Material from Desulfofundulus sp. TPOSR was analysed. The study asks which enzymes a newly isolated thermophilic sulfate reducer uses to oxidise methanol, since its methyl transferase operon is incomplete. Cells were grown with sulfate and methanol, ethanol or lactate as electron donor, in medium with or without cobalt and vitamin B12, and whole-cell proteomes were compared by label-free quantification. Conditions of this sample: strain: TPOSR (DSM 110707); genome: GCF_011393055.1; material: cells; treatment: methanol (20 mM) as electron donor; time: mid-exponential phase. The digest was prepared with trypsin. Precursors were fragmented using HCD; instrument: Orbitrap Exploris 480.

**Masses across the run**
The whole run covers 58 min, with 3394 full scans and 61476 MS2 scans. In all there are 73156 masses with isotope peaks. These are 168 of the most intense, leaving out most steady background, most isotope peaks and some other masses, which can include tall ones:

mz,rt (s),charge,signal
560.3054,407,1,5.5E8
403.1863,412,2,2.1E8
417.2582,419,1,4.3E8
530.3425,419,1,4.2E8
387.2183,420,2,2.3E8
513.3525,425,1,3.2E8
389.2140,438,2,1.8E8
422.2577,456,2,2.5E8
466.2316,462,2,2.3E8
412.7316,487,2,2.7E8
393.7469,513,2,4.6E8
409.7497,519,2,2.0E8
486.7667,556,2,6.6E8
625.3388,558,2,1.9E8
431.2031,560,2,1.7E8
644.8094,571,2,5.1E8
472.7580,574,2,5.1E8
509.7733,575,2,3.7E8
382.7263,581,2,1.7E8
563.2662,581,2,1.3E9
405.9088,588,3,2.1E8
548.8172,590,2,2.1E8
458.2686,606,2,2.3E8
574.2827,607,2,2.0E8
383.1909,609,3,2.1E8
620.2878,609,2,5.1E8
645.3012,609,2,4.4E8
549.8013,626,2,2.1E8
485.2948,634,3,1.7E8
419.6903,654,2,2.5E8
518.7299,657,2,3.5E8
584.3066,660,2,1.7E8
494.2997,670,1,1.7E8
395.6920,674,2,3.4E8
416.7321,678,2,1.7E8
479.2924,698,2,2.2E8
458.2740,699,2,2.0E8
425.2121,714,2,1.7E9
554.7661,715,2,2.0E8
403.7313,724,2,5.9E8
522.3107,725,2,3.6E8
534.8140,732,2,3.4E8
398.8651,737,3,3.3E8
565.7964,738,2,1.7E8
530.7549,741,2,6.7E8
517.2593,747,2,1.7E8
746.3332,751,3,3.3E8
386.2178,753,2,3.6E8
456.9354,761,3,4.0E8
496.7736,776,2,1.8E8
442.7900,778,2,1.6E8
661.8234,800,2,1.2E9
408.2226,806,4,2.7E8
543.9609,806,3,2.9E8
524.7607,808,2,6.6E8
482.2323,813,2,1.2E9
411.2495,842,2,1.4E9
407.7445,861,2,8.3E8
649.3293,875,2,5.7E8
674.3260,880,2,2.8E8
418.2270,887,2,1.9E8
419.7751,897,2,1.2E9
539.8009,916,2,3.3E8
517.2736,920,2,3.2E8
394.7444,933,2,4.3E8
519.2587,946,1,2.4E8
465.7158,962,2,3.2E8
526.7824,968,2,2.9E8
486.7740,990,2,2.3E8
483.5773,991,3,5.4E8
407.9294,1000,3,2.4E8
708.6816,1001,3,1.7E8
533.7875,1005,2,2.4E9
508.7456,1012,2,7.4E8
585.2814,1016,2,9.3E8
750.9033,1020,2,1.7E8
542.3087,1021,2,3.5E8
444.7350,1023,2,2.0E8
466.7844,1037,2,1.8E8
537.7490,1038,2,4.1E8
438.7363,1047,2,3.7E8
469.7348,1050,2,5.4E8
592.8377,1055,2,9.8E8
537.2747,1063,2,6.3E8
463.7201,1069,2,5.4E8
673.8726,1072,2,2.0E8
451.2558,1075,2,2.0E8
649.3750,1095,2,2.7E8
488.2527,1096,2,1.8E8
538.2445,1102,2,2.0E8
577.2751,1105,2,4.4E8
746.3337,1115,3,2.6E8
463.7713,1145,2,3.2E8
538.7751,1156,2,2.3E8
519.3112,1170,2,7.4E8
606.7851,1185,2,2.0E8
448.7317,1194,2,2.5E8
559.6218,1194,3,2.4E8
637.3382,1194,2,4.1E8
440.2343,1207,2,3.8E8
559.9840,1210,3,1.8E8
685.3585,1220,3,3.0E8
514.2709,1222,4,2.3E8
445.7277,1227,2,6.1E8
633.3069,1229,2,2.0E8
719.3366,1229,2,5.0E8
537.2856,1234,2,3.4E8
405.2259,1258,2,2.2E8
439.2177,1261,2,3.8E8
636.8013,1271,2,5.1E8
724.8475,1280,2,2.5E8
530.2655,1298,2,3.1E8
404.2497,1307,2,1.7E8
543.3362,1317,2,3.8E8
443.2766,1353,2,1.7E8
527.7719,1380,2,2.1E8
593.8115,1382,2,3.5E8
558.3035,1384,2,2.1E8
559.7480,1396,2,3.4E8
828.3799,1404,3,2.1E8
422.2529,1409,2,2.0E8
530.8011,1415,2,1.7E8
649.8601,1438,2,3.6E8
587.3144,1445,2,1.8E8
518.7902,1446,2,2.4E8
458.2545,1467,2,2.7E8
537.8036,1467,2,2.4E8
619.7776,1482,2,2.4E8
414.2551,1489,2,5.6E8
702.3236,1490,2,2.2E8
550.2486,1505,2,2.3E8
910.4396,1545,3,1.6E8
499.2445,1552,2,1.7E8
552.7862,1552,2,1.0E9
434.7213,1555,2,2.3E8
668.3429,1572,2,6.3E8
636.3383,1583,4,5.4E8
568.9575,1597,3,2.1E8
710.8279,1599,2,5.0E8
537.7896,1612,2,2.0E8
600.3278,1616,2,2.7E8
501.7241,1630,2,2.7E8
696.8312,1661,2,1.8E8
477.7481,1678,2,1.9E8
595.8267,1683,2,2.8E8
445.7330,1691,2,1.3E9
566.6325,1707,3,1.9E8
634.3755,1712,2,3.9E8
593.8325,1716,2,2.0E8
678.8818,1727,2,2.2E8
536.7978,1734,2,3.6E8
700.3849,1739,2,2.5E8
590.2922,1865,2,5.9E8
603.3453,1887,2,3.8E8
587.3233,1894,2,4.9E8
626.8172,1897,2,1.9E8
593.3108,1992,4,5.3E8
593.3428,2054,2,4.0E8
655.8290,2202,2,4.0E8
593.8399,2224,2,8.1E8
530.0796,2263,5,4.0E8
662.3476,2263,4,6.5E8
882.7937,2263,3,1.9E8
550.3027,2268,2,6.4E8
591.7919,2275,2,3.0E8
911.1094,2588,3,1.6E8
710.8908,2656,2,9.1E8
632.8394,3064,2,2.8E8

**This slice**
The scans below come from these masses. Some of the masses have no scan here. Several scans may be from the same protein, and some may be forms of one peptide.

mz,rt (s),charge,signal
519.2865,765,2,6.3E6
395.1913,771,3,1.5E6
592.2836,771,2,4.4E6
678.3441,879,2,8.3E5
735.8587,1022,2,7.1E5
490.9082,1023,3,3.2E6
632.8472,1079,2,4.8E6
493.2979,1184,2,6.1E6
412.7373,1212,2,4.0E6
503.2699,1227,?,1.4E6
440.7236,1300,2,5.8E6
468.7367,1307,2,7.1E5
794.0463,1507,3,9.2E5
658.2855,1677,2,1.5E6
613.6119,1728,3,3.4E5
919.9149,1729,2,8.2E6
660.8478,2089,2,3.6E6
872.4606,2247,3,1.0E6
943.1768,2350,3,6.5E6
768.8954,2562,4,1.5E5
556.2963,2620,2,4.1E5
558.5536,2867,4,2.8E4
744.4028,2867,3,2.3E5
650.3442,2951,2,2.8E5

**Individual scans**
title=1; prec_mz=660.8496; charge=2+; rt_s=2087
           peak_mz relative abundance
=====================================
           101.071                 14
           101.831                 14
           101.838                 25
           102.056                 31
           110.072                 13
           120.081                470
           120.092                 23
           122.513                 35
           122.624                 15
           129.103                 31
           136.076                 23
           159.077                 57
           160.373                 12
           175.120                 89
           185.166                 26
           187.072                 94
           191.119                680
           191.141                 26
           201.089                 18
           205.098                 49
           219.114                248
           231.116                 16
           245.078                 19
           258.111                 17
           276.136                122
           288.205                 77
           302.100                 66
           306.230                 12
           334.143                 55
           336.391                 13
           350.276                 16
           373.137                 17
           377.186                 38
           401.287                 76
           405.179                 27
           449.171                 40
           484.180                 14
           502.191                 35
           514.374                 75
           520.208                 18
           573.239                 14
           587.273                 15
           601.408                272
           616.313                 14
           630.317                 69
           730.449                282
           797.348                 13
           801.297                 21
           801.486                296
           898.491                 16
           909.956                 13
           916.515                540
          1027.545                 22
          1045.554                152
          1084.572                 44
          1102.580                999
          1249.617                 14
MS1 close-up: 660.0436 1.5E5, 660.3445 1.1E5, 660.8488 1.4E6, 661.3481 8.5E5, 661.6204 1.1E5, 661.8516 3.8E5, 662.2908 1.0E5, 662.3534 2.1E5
Fragment matches:
y1 +R	175.120
y2 +L	288.205
y3 +L	401.287
y4 +L	514.374
y5 +S	601.408
y6 +E	730.449
y7 +A	801.486
y8 +D	916.515
y9 +E	1045.554
y10 +G	1102.580
b2 +AF	219.114
b3 +G	276.136
b4 +E	405.179
b5 +D	520.208
y9-H2O	1027.545
y10-H2O	1084.572
b5-H2O	502.191
b6-H2O	573.239
a2	191.119
a4	377.186
internal-GE-CO	159.077
internal-GE	187.072
internal-AE	201.089
internal-FG	205.098
internal-ED	245.078
internal-GED	302.100
internal-FGE	334.143
internal-GEDA	373.137
internal-FGED	449.171
immonium E	102.056
immonium F	120.081
Top candidate: AFGEDAESLLLR
Match confidence: 99%
From: Methionine synthase II (Cobalamin-independent) (SAMN02745219_00626, A0A1M6CC59, Desulfofundulus thermosubterraneus)

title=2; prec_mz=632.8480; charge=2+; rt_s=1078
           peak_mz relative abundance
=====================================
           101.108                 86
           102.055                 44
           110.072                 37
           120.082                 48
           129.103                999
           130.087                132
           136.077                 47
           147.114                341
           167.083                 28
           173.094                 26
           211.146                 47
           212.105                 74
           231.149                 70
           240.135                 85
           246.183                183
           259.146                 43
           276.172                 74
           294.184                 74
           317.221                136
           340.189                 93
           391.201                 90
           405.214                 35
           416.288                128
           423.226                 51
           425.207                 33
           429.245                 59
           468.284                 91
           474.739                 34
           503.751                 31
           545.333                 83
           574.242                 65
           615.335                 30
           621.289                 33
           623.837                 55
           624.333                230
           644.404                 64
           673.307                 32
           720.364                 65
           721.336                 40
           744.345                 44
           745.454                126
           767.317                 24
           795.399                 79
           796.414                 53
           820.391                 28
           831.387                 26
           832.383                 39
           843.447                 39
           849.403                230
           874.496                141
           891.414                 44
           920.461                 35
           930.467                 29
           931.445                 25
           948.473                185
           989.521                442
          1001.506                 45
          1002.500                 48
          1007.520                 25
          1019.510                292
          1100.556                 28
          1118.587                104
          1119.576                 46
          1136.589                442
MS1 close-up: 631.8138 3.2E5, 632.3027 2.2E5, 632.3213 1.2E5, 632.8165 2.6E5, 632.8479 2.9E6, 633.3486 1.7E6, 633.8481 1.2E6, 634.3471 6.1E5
Fragment matches:
y1 +K	147.114
y2 +V	246.183
y3 +A	317.221
y4 +V	416.288
y5 +E	545.333
y6 +V	644.404
y7 +T	745.454
y8 +E	874.496
y9 +D	989.521
y10 +F	1136.589
b2 +KF	276.172
b3 +D	391.201
b5 +ET	621.289
b6 +V	720.364
b7 +E	849.403
b7 2+	425.207
b8 +V	948.473
b8 2+	474.739
b9 +A	1019.510
b10 +V	1118.587
y1-H2O	129.103
y1-NH3	130.087
y10-NH3	1119.576
b2-NH3	259.146
b7-H2O	831.387
b7-NH3	832.383
b8-H2O	930.467
b8-NH3	931.445
b9-H2O	1001.506
b10-H2O	1100.556
a1	101.108
precursor-H2O 2+	623.837
precursor-NH3 2+	624.333
immonium E	102.055
immonium F	120.082
Top candidate: KFDETVEVAVK
Match confidence: 99%
From: Large ribosomal subunit protein uL1 (rplA, A0A1M6LZI2, Desulfofundulus thermosubterraneus)

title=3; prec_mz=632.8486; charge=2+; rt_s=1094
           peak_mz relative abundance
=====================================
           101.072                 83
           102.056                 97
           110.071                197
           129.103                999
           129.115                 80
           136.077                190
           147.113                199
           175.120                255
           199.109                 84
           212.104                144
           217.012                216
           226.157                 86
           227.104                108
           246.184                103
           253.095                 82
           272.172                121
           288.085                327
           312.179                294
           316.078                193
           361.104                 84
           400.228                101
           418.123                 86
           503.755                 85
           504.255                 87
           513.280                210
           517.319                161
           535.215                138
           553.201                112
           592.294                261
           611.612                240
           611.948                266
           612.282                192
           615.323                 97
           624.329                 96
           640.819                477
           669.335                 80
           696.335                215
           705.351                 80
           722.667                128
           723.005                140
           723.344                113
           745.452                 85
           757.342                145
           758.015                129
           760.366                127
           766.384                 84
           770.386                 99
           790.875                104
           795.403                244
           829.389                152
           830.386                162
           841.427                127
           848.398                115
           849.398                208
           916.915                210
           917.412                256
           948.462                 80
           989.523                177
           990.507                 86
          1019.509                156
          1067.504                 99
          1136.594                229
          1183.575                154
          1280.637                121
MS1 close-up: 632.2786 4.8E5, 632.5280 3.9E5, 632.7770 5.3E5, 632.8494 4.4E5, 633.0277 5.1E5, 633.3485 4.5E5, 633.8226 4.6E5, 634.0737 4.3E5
Same precursor as scan 2 and at about the same time. The peaks in common include that scan's b7, b8, b9, y1, y2, y7, y9 and y10.
Fragment matches:
y1 +K	147.113
y2 +V	246.184
y7	745.452
y9 +DE	989.523
y10 +F	1136.594
b7	849.398
b8 +V	948.462
b9 +A	1019.509
y1-H2O	129.103
precursor-NH3 2+	624.329
immonium E	102.056
Top candidate: KFDETVEVAVK
Match confidence: 90%
From: Large ribosomal subunit protein uL1 (rplA, A0A1M6LZI2, Desulfofundulus thermosubterraneus)

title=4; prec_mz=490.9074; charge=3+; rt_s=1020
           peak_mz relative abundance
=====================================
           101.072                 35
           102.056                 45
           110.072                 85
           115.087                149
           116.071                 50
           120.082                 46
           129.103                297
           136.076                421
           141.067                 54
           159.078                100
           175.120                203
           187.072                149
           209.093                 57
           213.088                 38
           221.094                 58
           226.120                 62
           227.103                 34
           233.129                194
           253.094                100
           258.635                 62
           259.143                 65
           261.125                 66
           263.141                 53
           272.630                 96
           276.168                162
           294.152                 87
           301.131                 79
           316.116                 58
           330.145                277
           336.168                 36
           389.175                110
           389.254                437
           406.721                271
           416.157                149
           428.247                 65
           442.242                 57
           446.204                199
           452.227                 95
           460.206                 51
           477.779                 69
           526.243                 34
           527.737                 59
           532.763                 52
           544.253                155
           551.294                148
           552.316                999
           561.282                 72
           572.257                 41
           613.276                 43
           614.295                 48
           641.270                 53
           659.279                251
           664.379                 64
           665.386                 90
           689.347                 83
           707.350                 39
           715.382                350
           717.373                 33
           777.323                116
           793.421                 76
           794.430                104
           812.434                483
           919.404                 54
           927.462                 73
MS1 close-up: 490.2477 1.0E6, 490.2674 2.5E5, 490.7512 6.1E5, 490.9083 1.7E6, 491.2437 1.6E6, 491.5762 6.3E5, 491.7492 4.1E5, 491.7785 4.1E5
Fragment matches:
y1 +R	175.120
y2 +T	276.168
y3 +L	389.254
y4 +Y	552.316
y5 +Y	715.382
y6 +P	812.434
y6 2+	406.721
y7 +D	927.462
y8 2+ +H	532.763
y9 2+ +Y	614.295
b4	544.253
b4 2+	272.630
b5 +D	659.279
b5 2+	330.145
b7 +PY	919.404
b7 2+	460.206
y2-NH3	259.143
y6-H2O	794.430
b2-H2O	226.120
b2-NH3	227.103
b4-H2O	526.243
b5-H2O	641.270
internal-DP	213.088
internal-PY-CO	233.129
internal-HD	253.094
internal-PY	261.125
internal-YH	301.131
internal-YHD	416.157
immonium H	110.072
immonium Y	136.076
Top candidate: DKYHDPYYLTR
Match confidence: 99%
From: 4Fe-4S dicluster domain-containing protein (SAMN02745219_00970, A0A1M6DMA9, Desulfofundulus thermosubterraneus)

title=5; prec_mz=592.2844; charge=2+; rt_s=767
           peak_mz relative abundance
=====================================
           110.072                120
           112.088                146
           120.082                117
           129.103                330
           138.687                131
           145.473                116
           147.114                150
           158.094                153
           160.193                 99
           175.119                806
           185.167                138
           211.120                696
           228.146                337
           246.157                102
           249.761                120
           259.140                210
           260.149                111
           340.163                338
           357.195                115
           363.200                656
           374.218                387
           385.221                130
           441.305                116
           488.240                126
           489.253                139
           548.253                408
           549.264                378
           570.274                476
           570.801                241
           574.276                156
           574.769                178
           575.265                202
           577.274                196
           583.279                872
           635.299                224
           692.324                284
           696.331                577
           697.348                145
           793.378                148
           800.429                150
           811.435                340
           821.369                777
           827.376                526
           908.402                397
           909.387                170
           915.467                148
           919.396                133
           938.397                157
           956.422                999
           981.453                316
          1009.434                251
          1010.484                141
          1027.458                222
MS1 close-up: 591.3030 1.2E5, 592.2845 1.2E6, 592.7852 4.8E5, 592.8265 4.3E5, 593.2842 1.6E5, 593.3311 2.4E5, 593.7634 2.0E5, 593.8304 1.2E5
Fragment matches:
y1 +R	175.119
y3 +ST	363.200
y5 +GE	549.264
y6 +F	696.331
y7 +M	827.376
y8 +E	956.422
b2 +AR	228.146
b3 +E	357.195
b5 +MF	635.299
b6 +G	692.324
b7 +E	821.369
b8 +S	908.402
b9 +T	1009.434
y1-NH3	158.094
y2-NH3	259.140
y8-H2O	938.397
y9-NH3 2+	548.253
b2-NH3	211.120
b3-NH3	340.163
a9	981.453
precursor-H2O 2+	583.279
immonium R-NH3	112.088
immonium F	120.082
Top candidate: AREMFGESTR
Match confidence: 99%
From: Phenylalanine--tRNA ligase alpha subunit (pheS, A0A1M6F6U9, Desulfofundulus thermosubterraneus)

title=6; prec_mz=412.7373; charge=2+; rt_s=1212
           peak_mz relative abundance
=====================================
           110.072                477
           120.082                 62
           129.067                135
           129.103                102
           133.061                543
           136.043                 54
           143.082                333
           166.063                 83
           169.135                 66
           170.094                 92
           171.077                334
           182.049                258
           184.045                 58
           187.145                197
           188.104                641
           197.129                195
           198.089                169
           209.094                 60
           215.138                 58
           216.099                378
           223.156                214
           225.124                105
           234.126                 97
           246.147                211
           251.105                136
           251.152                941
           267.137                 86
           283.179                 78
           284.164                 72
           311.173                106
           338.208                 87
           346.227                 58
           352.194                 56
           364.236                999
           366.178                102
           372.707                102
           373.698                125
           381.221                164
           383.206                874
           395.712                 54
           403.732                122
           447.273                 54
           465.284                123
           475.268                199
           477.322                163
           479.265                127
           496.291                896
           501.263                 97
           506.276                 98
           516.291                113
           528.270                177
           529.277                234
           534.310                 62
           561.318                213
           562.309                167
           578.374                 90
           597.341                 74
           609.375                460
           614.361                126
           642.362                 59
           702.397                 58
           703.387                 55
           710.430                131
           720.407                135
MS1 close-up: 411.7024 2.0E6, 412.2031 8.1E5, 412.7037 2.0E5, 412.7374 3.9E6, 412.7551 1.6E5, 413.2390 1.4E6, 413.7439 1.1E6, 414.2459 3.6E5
Fragment matches:
y1 +N	133.061
y2 +I	246.147
y3 +H	383.206
y4 +I	496.291
y5 +L	609.375
y6 +T	710.430
b2 +NT	216.099
y3-NH3	366.178
y4-NH3	479.265
b2-H2O	198.089
b3-H2O	311.173
b5-H2O	561.318
a2	188.104
precursor-H2O 2+	403.732
internal-TL-CO	187.145
internal-TL-H2O	197.129
internal-TL	215.138
internal-IH-CO	223.156
internal-IH	251.152
internal-LIH	364.236
internal-TLIH	465.284
internal-LIHI	477.322
immonium H	110.072
Top candidate: NTLIHIN
Match confidence: 99%
From: Coat F domain-containing protein (SAMN02745219_02349, A0A1M6IJJ6, Desulfofundulus thermosubterraneus)

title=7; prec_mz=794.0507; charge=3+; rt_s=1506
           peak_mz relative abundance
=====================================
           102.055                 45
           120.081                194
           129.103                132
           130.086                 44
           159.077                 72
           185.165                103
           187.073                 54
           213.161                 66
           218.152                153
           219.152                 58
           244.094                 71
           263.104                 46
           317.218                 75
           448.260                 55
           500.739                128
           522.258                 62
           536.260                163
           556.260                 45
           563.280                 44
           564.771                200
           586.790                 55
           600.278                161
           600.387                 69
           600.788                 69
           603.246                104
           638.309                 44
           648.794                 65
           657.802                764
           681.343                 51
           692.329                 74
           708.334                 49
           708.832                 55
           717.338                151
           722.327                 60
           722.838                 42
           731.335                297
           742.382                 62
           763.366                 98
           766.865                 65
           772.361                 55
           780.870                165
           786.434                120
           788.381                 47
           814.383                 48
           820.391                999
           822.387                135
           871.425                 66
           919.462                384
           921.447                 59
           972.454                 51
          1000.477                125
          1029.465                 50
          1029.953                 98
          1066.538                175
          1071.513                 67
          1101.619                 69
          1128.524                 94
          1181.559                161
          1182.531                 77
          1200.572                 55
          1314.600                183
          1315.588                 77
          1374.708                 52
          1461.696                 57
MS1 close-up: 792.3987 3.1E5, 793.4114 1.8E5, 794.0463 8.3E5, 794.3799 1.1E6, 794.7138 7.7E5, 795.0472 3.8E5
Fragment matches:
y2 +AK	218.152
y3 +V	317.218
y4 +M	448.260
y5 +D	563.280
y6 +E	692.329
y7 +A	763.366
y8 +G	820.391
y9 +V	919.462
y10 +F	1066.538
y11 +D	1181.559
b2 +GE	187.073
b7	742.382
b8 +E	871.425
b9 +E	1000.477
b9 2+	500.739
b10 +A	1071.513
b10 2+	536.260
b11 +G	1128.524
b11 2+	564.771
b12 2+ +A	600.278
b13 +D	1314.600
b13 2+	657.802
b14 2+ +F	731.335
b15 2+ +V	780.870
y1-H2O	129.103
y1-NH3	130.086
b11-NH3 2+	556.260
b12-NH3	1182.531
b13-H2O 2+	648.794
b14-H2O 2+	722.327
b15-NH3 2+	772.361
a2	159.077
precursor-NH3 3+	788.381
internal-GAD	244.094
internal-DF	263.104
immonium E	102.055
immonium F	120.081
Top candidate: GEKAREAEEAGADFVGAEDMVAK
Match confidence: 90%
From: Large ribosomal subunit protein uL1 (rplA, A0A1M6LZI2, Desulfofundulus thermosubterraneus)

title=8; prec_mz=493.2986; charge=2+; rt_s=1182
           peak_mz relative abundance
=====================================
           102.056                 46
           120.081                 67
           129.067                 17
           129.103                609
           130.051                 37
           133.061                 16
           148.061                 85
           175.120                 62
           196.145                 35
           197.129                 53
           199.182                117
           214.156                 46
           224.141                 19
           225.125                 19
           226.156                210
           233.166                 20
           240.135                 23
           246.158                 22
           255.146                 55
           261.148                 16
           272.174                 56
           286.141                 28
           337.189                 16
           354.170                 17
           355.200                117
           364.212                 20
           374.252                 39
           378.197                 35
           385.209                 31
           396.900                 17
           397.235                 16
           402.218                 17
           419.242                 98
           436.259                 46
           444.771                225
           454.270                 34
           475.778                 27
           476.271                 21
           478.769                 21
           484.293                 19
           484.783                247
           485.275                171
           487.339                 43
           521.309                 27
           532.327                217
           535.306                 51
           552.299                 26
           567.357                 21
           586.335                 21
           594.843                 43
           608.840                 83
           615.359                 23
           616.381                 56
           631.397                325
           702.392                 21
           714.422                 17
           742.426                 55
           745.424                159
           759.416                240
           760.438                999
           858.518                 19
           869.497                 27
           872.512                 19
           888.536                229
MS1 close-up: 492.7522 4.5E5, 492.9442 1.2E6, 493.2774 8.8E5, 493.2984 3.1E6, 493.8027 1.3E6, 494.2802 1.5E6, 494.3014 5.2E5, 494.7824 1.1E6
Fragment matches:
y1 +R	175.120
y2 +P	272.174
y3 +F	419.242
y4 +L	532.327
y5 +V	631.397
y6 +E	760.438
y7 +K	888.536
y7 2+	444.771
b2 +PK	226.156
b3 +E	355.200
b4 +V	454.270
b5 +L	567.357
b6 +F	714.422
y2-NH3	255.146
y3-NH3	402.218
y6-H2O	742.426
b3-H2O	337.189
b4-H2O	436.259
b7-H2O 2+	397.235
precursor-H2O 2+	484.293
precursor-NH3 2+	484.783
immonium E	102.056
immonium F	120.081
Top candidate: PKEVLFPR
Match confidence: 99%
From: 4Fe-4S dicluster domain-containing protein (SAMN02745219_00970, A0A1M6DMA9, Desulfofundulus thermosubterraneus)

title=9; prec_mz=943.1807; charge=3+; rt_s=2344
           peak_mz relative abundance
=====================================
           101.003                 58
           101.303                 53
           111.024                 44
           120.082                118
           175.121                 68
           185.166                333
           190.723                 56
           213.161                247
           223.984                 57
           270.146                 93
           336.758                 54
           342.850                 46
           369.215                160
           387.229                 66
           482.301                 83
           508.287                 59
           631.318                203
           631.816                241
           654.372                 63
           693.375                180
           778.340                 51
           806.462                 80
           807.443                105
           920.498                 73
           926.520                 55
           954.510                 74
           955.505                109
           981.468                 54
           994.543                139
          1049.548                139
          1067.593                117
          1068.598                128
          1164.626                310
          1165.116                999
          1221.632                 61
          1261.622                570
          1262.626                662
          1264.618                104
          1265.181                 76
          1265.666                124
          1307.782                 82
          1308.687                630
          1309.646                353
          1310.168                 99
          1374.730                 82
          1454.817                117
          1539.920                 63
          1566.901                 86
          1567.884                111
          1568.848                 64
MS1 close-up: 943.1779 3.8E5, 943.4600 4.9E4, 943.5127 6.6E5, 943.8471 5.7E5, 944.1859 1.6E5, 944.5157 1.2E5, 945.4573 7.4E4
Fragment matches:
y1 +R	175.121
y4 +YVA	508.287
y6 +GQ	693.375
y7 +L	806.462
y8 +N	920.498
y9 +E	1049.548
y11 +PD	1261.622
y11 2+	631.318
y12 +I	1374.730
y20 2+	1164.626
b2 +IV	213.161
b4 +SS	387.229
b14	1566.901
b17 2+ +PDE	954.510
b4-H2O	369.215
b5-H2O	482.301
a2	185.166
immonium F	120.082
y11 2+ iso1	631.816
y11 iso1	1262.626
Top candidate: IVSSLPEDRPVLFIPDENLGQYVAR
Match confidence: 90%
From: Quinolinate synthase (nadA, A0A1M6DZT5, Desulfofundulus thermosubterraneus)

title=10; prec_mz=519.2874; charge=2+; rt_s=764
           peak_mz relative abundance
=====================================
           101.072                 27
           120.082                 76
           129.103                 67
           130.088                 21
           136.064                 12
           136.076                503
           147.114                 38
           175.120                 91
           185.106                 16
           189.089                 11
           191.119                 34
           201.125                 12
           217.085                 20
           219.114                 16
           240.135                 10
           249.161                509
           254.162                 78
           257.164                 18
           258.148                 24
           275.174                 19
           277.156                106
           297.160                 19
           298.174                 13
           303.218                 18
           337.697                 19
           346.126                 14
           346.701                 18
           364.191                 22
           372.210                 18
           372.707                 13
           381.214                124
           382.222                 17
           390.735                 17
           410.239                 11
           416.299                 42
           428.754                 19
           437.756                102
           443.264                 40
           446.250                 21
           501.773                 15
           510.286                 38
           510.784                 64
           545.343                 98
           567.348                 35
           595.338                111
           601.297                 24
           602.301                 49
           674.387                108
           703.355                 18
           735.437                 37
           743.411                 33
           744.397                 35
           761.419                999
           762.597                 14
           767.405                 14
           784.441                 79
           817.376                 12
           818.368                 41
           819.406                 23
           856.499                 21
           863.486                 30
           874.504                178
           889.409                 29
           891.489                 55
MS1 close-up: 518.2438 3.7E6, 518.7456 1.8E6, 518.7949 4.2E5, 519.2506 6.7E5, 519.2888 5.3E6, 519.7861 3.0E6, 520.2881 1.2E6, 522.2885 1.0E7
Fragment matches:
y1 +R	175.120
y2 +K	303.218
y3 +I	416.299
y4 +E	545.343
y5 +E	674.387
y5 2+	337.697
y6 +S	761.419
y6 2+	381.214
y7 +L	874.504
y7 2+	437.756
b2 +YL	277.156
b3 +S	364.191
y6-H2O	743.411
y6-NH3	744.397
y6-H2O 2+	372.210
y7-H2O	856.499
y7-H2O 2+	428.754
a2	249.161
precursor-H2O 2+	510.286
internal-SE-CO	189.089
internal-LS	201.125
internal-SE	217.085
internal-SEE	346.126
immonium Y	136.076
Top candidate: YLSEEIKR
Match confidence: 99%
From: Quinolinate synthase (nadA, A0A1M6DZT5, Desulfofundulus thermosubterraneus)

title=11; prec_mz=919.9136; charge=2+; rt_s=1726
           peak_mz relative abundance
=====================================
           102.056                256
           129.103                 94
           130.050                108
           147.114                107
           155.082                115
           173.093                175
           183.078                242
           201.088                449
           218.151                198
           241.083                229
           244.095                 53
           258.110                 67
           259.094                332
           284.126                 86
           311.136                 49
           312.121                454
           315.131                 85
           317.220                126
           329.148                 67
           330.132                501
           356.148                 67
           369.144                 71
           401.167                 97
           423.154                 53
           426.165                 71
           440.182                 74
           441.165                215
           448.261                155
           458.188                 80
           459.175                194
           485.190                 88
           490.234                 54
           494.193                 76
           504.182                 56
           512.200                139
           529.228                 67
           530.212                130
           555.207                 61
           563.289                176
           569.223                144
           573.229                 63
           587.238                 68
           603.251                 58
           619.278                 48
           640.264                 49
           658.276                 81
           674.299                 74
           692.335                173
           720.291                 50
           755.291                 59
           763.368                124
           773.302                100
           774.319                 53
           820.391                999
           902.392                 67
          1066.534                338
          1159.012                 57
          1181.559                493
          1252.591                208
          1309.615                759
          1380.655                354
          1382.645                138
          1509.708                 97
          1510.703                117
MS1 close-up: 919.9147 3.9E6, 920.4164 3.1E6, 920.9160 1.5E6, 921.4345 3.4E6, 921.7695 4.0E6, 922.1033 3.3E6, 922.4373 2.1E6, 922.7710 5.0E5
Compared with scan 7, this peptide measures about 541.32 Da lighter. Recurring here: scan 7's y3, y4, y5, y6, y7, y8, y10 and y11.
Fragment matches:
y1 +K	147.114
y2 +A	218.151
y3 +V	317.220
y4 +M	448.261
y5 +D	563.289
y6 +E	692.335
y7 +A	763.368
y8 +G	820.391
y10 +FV	1066.534
y11 +D	1181.559
y12 +A	1252.591
y13 +G	1309.615
y14 +A	1380.655
y15 +E	1509.708
b2 +EA	201.088
b3 +E	330.132
b4 +E	459.175
b5 +A	530.212
b6 +G	587.238
b7 +A	658.276
b8 +D	773.302
y1-H2O	129.103
b2-H2O	183.078
b3-H2O	312.121
b4-H2O	441.165
b5-H2O	512.200
b6-H2O	569.223
b7-H2O	640.264
b8-H2O	755.291
a1	102.056
a2	173.093
internal-EE-H2O	241.083
internal-GAD	244.095
internal-EAG	258.110
internal-EE	259.094
internal-AGAD	315.131
internal-EAGA	329.148
internal-AEEA	401.167
y15 iso1	1510.703
Top candidate: EAEEAGADFVGAEDMVAK
Match confidence: 99%
From: Large ribosomal subunit protein uL1 (rplA, A0A1M6LZI2, Desulfofundulus thermosubterraneus)

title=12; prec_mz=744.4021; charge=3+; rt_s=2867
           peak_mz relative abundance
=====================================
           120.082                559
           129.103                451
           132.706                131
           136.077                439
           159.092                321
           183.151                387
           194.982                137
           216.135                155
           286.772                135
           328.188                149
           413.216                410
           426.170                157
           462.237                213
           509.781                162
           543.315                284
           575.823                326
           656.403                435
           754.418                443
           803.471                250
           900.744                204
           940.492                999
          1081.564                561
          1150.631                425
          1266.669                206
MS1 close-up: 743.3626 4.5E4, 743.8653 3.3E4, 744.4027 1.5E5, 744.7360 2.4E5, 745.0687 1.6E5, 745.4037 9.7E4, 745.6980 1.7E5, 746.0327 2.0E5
Fragment matches:
y3 +HEK	413.216
y6 +DLI	754.418
y7 +W	940.492
y9 +PI	1150.631
y9 2+	575.823
b2 +SK	216.135
b5 +LDV	543.315
b6 +I	656.403
b7 +F	803.471
b9 +YD	1081.564
y1-H2O	129.103
y7-NH3 2+	462.237
internal-LDV	328.188
internal-FYD	426.170
immonium F	120.082
immonium Y	136.077
immonium W	159.092
Top candidate: SKLDVIFYDPIWDLIHEK
Match confidence: 90%
From: 4Fe-4S dicluster domain-containing protein (SAMN02745219_00970, A0A1M6DMA9, Desulfofundulus thermosubterraneus)

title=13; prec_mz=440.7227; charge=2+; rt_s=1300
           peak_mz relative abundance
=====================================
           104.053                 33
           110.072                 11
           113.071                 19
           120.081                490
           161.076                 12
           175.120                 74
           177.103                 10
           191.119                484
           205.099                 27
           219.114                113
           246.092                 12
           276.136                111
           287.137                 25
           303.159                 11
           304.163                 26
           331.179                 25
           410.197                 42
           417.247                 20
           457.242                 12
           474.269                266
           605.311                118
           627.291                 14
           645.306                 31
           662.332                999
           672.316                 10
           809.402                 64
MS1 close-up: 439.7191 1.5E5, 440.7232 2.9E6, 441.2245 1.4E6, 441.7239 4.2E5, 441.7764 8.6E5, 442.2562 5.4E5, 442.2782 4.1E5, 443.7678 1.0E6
Fragment matches:
y1 +R	175.120
y2 +E	304.163
y3 +I	417.247
y4 +G	474.269
y5 +M	605.311
y5 2+	303.159
y6 +G	662.332
y7 +F	809.402
b2 +AF	219.114
b3 +G	276.136
y2-NH3	287.137
y4-NH3	457.242
y6-NH3	645.306
a2	191.119
internal-FG-CO	177.103
internal-FG	205.099
internal-GMG	246.092
immonium M	104.053
immonium F	120.081
Top candidate: AFGMGIER
Match confidence: 99%
From: Phenylalanine--tRNA ligase alpha subunit (pheS, A0A1M6F6U9, Desulfofundulus thermosubterraneus)

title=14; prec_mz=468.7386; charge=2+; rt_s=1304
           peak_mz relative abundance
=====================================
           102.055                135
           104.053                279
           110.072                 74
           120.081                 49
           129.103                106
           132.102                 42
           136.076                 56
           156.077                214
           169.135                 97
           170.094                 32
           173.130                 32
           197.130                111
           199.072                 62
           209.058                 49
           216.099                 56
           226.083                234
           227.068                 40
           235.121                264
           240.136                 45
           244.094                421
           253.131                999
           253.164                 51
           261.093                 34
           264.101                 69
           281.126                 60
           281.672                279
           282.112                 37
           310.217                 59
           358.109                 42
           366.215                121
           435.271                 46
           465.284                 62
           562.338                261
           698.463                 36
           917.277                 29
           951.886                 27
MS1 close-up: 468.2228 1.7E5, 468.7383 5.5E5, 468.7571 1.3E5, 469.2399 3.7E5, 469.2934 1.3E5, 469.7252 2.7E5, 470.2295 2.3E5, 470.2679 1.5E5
Fragment matches:
y1 +H	156.077
y2 +P	253.131
y3 +I	366.215
y4 +V	465.284
y5 +P	562.338
y5 2+	281.672
b2 +EN	244.094
y2-H2O	235.121
b2-H2O	226.083
b2-NH3	227.068
b3-NH3	358.109
a1	102.055
a2	216.099
internal-PV-CO	169.135
internal-PV	197.130
internal-PVI	310.217
immonium M	104.053
immonium H	110.072
Top candidate: ENMPVIPH
Match confidence: 99%
From: Methionine synthase II (Cobalamin-independent) (SAMN02745219_00626, A0A1M6CC59, Desulfofundulus thermosubterraneus)

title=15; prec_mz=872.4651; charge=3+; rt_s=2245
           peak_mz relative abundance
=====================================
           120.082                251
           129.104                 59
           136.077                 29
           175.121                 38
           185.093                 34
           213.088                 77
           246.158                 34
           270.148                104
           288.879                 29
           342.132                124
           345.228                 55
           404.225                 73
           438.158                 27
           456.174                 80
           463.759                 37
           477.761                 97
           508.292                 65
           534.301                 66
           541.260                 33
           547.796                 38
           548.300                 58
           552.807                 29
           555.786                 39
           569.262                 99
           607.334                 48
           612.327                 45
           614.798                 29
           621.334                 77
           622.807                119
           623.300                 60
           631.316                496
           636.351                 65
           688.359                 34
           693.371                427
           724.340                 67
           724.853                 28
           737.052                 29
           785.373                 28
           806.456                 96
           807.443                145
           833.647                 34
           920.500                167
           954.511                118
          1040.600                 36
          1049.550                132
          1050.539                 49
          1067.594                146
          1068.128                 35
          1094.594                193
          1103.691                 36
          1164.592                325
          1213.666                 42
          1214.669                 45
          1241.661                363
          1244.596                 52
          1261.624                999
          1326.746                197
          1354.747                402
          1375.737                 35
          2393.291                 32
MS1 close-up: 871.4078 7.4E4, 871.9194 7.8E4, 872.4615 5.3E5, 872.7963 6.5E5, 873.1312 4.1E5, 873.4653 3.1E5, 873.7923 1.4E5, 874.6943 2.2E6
Against scan 9, the neutral mass is about 212.15 Da lighter. Shared peaks include that scan's y1, y4, y6, y7, y8, y9, y11 and y11 2+. Moved by the same mass: scan 9's b14 to 1354.747 (b12 here).
Fragment matches:
y1 +R	175.121
y2 +A	246.158
y3 +V	345.228
y4 +Y	508.292
y5 +Q	636.351
y6 +G	693.371
y7 +L	806.456
y8 +N	920.500
y9 +E	1049.550
y11 +PD	1261.624
y11 2+	631.316
b10	1094.594
b10 2+	547.796
b11 +F	1241.661
b11 2+	621.334
b12 +I	1354.747
y11-NH3	1244.596
y11-NH3 2+	622.807
b3-H2O	270.148
b11-H2O 2+	612.327
a11	1213.666
a12	1326.746
internal-PD-CO	185.093
internal-PD	213.088
internal-PED	342.132
internal-PDEN	456.174
internal-PDENL	569.262
immonium F	120.082
immonium Y	136.077
a11 iso1	1214.669
Top candidate: SSLPEDRPVLFIPDENLGQYVAR
Match confidence: 90%
From: Quinolinate synthase (nadA, A0A1M6DZT5, Desulfofundulus thermosubterraneus)

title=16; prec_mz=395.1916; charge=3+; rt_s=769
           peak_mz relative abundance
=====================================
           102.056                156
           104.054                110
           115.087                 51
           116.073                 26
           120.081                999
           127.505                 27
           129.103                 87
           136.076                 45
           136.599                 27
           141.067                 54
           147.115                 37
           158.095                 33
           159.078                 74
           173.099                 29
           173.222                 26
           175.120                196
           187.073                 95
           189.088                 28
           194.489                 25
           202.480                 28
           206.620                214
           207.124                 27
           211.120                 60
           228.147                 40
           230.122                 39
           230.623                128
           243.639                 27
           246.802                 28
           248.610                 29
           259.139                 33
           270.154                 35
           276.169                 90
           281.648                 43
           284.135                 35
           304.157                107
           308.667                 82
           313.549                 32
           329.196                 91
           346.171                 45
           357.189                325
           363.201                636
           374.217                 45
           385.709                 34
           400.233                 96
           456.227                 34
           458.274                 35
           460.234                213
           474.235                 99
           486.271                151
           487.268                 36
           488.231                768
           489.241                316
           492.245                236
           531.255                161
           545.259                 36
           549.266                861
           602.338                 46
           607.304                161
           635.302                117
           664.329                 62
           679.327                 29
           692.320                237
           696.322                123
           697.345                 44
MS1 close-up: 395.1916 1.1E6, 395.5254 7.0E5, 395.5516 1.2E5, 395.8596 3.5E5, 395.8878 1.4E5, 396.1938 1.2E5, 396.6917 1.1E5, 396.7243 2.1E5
Same neutral mass as scan 5, at another charge and at about the same time. The peaks in common include scan 5's b2, b3, b5, b6, y1, y3 and y5.
Fragment matches:
y1 +R	175.120
y2 +T	276.169
y3 +S	363.201
y4 +E	492.245
y5 +G	549.266
b2 +AR	228.147
b3 +E	357.189
b4 +M	488.231
b5 +F	635.302
b6 +G	692.320
y1-NH3	158.095
y2-NH3	259.139
y3-NH3	346.171
y3-H2O 2+	173.099
y4-H2O	474.235
y5-H2O	531.255
b2-NH3	211.120
a3	329.196
a4	460.234
a5	607.304
a6	664.329
internal-GE-CO	159.078
internal-GE	187.073
internal-ST	189.088
immonium E	102.056
immonium M	104.054
immonium F	120.081
Top candidate: AREMFGESTR
Match confidence: 99%
From: Phenylalanine--tRNA ligase alpha subunit (pheS, A0A1M6F6U9, Desulfofundulus thermosubterraneus)

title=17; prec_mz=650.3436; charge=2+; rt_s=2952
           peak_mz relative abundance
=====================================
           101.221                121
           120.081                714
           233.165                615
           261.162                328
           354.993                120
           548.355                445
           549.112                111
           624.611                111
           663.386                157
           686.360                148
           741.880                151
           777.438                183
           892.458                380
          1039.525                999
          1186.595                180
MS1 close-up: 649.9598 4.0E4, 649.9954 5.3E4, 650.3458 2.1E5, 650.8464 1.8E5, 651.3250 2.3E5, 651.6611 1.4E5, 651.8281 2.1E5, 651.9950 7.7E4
Fragment matches:
y4	548.355
y5 +D	663.386
y6 +N	777.438
y7 +D	892.458
y8 +F	1039.525
y9 +F	1186.595
b2 +LF	261.162
a2	233.165
immonium F	120.081
Top candidate: LFFDNDLRFL
Match confidence: 99%
From: Phenylalanine--tRNA ligase alpha subunit (pheS, A0A1M6F6U9, Desulfofundulus thermosubterraneus)

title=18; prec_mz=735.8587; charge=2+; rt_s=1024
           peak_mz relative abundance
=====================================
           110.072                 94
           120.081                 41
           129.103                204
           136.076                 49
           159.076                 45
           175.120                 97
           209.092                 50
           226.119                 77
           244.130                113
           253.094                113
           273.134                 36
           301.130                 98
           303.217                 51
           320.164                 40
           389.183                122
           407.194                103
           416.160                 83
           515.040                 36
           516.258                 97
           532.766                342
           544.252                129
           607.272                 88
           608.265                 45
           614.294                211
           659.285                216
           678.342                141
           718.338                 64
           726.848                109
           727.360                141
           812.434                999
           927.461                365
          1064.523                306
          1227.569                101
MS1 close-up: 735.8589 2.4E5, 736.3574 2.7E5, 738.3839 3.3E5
Same neutral mass as scan 4, in a different charge state and at about the same time. Shared peaks include scan 4's b4, b5, y1, y6, y7, y8 2+ and y9 2+.
Fragment matches:
y1 +R	175.120
y6	812.434
y7 +D	927.461
y8 +H	1064.523
y8 2+	532.766
y9 +Y	1227.569
y9 2+	614.294
y10 2+ +K	678.342
b2 +DK	244.130
b3 +Y	407.194
b4 +H	544.252
b5 +D	659.285
b2-H2O	226.119
b3-H2O	389.183
a4	516.258
precursor-H2O 2+	726.848
internal-HD	253.094
internal-YH-CO	273.134
internal-YH	301.130
internal-YHD	416.160
immonium H	110.072
immonium Y	136.076
Top candidate: DKYHDPYYLTR
Match confidence: 99%
From: 4Fe-4S dicluster domain-containing protein (SAMN02745219_00970, A0A1M6DMA9, Desulfofundulus thermosubterraneus)

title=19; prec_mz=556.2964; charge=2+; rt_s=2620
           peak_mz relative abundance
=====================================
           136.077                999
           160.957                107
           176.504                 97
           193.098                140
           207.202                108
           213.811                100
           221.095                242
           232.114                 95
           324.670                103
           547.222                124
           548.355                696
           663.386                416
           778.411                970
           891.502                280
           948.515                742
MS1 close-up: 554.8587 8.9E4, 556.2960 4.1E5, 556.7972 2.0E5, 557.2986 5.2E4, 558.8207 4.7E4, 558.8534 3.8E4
Fragment matches:
y4	548.355
y5 +D	663.386
y6 +D	778.411
y7 +I	891.502
y8 +G	948.515
b2 +YG	221.095
a2	193.098
immonium Y	136.077
Top candidate: YGIDDLRLF
Match confidence: 99%
From: Phenylalanine--tRNA ligase alpha subunit (pheS, A0A1M6F6U9, Desulfofundulus thermosubterraneus)

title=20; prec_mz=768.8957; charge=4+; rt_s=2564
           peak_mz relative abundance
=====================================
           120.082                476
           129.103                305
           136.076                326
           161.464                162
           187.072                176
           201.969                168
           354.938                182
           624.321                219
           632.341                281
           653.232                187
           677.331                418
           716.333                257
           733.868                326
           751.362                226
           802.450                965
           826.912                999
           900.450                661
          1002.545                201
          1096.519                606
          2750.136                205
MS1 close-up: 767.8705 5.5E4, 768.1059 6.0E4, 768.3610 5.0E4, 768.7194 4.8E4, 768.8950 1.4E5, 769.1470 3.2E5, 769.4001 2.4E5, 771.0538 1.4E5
Fragment matches:
y6	632.341
y8 +GL	802.450
y10 +SL	1002.545
b11 2+	677.331
b12 2+ +I	733.868
b14 2+ +AD	826.912
b15 2+ +F	900.450
y1-H2O	129.103
internal-AD	187.072
immonium F	120.082
immonium Y	136.076
Top candidate: SHVYQRPEVQEIADFVGDSLGLSQQAAK
Match confidence: 90%
From: Quinolinate synthase (nadA, A0A1M6DZT5, Desulfofundulus thermosubterraneus)

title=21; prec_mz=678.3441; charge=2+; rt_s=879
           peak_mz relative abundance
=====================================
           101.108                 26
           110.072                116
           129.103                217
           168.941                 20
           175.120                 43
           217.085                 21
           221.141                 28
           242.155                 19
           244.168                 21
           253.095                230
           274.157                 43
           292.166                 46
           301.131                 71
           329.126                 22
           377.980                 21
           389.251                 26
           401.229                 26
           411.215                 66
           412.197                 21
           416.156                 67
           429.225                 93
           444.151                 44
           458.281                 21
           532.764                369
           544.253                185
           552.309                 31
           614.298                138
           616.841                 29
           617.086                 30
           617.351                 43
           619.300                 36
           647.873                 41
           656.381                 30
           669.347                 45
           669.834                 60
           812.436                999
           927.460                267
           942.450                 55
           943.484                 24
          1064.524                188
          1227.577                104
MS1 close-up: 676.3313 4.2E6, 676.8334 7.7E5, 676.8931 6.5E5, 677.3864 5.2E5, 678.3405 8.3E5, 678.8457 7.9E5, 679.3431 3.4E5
Against scan 4, the neutral mass is about 115.03 Da lighter. Recurring here: scan 4's y1, y3, y4, y6, y7, y8 2+ and y9 2+. Shifted by that mass: that scan's b4 to 429.225 (b3 here), b5 to 544.253 (b4 here).
Fragment matches:
y1 +R	175.120
y3 +LT	389.251
y4 +Y	552.309
y6 +PY	812.436
y7 +D	927.460
y8 +H	1064.524
y8 2+	532.764
y9 +Y	1227.577
y9 2+	614.298
b2 +KY	292.166
b3 +H	429.225
b4 +D	544.253
b2-H2O	274.157
b3-H2O	411.215
b3-NH3	412.197
a1	101.108
a3	401.229
precursor-H2O 2+	669.347
precursor-NH3 2+	669.834
internal-HD	253.095
internal-YH	301.131
internal-YHD	416.156
immonium H	110.072
Top candidate: KYHDPYYLTR
Match confidence: 99%
From: 4Fe-4S dicluster domain-containing protein (SAMN02745219_00970, A0A1M6DMA9, Desulfofundulus thermosubterraneus)

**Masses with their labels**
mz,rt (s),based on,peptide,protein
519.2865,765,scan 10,YLSEEIKR,nadA
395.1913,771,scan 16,AREMFGESTR,pheS
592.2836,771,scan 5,AREMFGESTR,pheS
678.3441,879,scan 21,KYHDPYYLTR,4Fe-4S dicluster domain-containing protein (A0A1M6DMA9)
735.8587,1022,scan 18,DKYHDPYYLTR,4Fe-4S dicluster domain-containing protein (A0A1M6DMA9)
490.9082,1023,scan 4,DKYHDPYYLTR,4Fe-4S dicluster domain-containing protein (A0A1M6DMA9)
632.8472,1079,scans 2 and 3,KFDETVEVAVK,rplA
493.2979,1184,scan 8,PKEVLFPR,4Fe-4S dicluster domain-containing protein (A0A1M6DMA9)
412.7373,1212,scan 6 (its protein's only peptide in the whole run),NTLIHIN,Coat F domain-containing protein (A0A1M6IJJ6) (rests on one peptide)
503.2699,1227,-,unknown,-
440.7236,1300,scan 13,AFGMGIER,pheS
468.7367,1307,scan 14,ENMPVIPH,Methionine synthase II (Cobalamin-independent) (A0A1M6CC59)
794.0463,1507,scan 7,GEKAREAEEAGADFVGAEDMVAK,rplA
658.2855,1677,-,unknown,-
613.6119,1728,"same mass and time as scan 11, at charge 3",EAEEAGADFVGAEDMVAK,rplA
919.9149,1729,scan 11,EAEEAGADFVGAEDMVAK,rplA
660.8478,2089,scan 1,AFGEDAESLLLR,Methionine synthase II (Cobalamin-independent) (A0A1M6CC59)
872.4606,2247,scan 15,SSLPEDRPVLFIPDENLGQYVAR,nadA
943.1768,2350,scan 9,IVSSLPEDRPVLFIPDENLGQYVAR,nadA
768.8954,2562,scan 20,SHVYQRPEVQEIADFVGDSLGLSQQAAK,nadA
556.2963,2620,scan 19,YGIDDLRLF,pheS
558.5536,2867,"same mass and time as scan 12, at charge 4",SKLDVIFYDPIWDLIHEK,4Fe-4S dicluster domain-containing protein (A0A1M6DMA9)
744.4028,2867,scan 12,SKLDVIFYDPIWDLIHEK,4Fe-4S dicluster domain-containing protein (A0A1M6DMA9)
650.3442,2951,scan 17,LFFDNDLRFL,pheS

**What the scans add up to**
- Scans 1 and 14: 2 peptides of Methionine synthase II (Cobalamin-independent) (SAMN02745219_00626, A0A1M6CC59, Desulfofundulus thermosubterraneus). These scans cover residues 29-36 and 288-299 of its 356 residues.
- Scans 2, 3, 7 and 11: 3 peptides of Large ribosomal subunit protein uL1 (rplA, A0A1M6LZI2, Desulfofundulus thermosubterraneus). These scans cover residues 37-47 and 81-103 of its 232 residues.
- Scans 4, 8, 12, 18 and 21: 4 peptides of 4Fe-4S dicluster domain-containing protein (SAMN02745219_00970, A0A1M6DMA9, Desulfofundulus thermosubterraneus). These scans cover residues 54-61, 109-119 and 212-229 of its 341 residues.
- Scans 5, 13, 16, 17 and 19: 4 peptides of Phenylalanine--tRNA ligase alpha subunit (pheS, A0A1M6F6U9, Desulfofundulus thermosubterraneus). These scans cover residues 234-243, 308-315 and 321-337 of its 340 residues.
- Scans 9, 10, 15 and 20: 4 peptides of Quinolinate synthase (nadA, A0A1M6DZT5, Desulfofundulus thermosubterraneus). These scans cover residues 9-16, 27-54 and 139-163 of its 307 residues.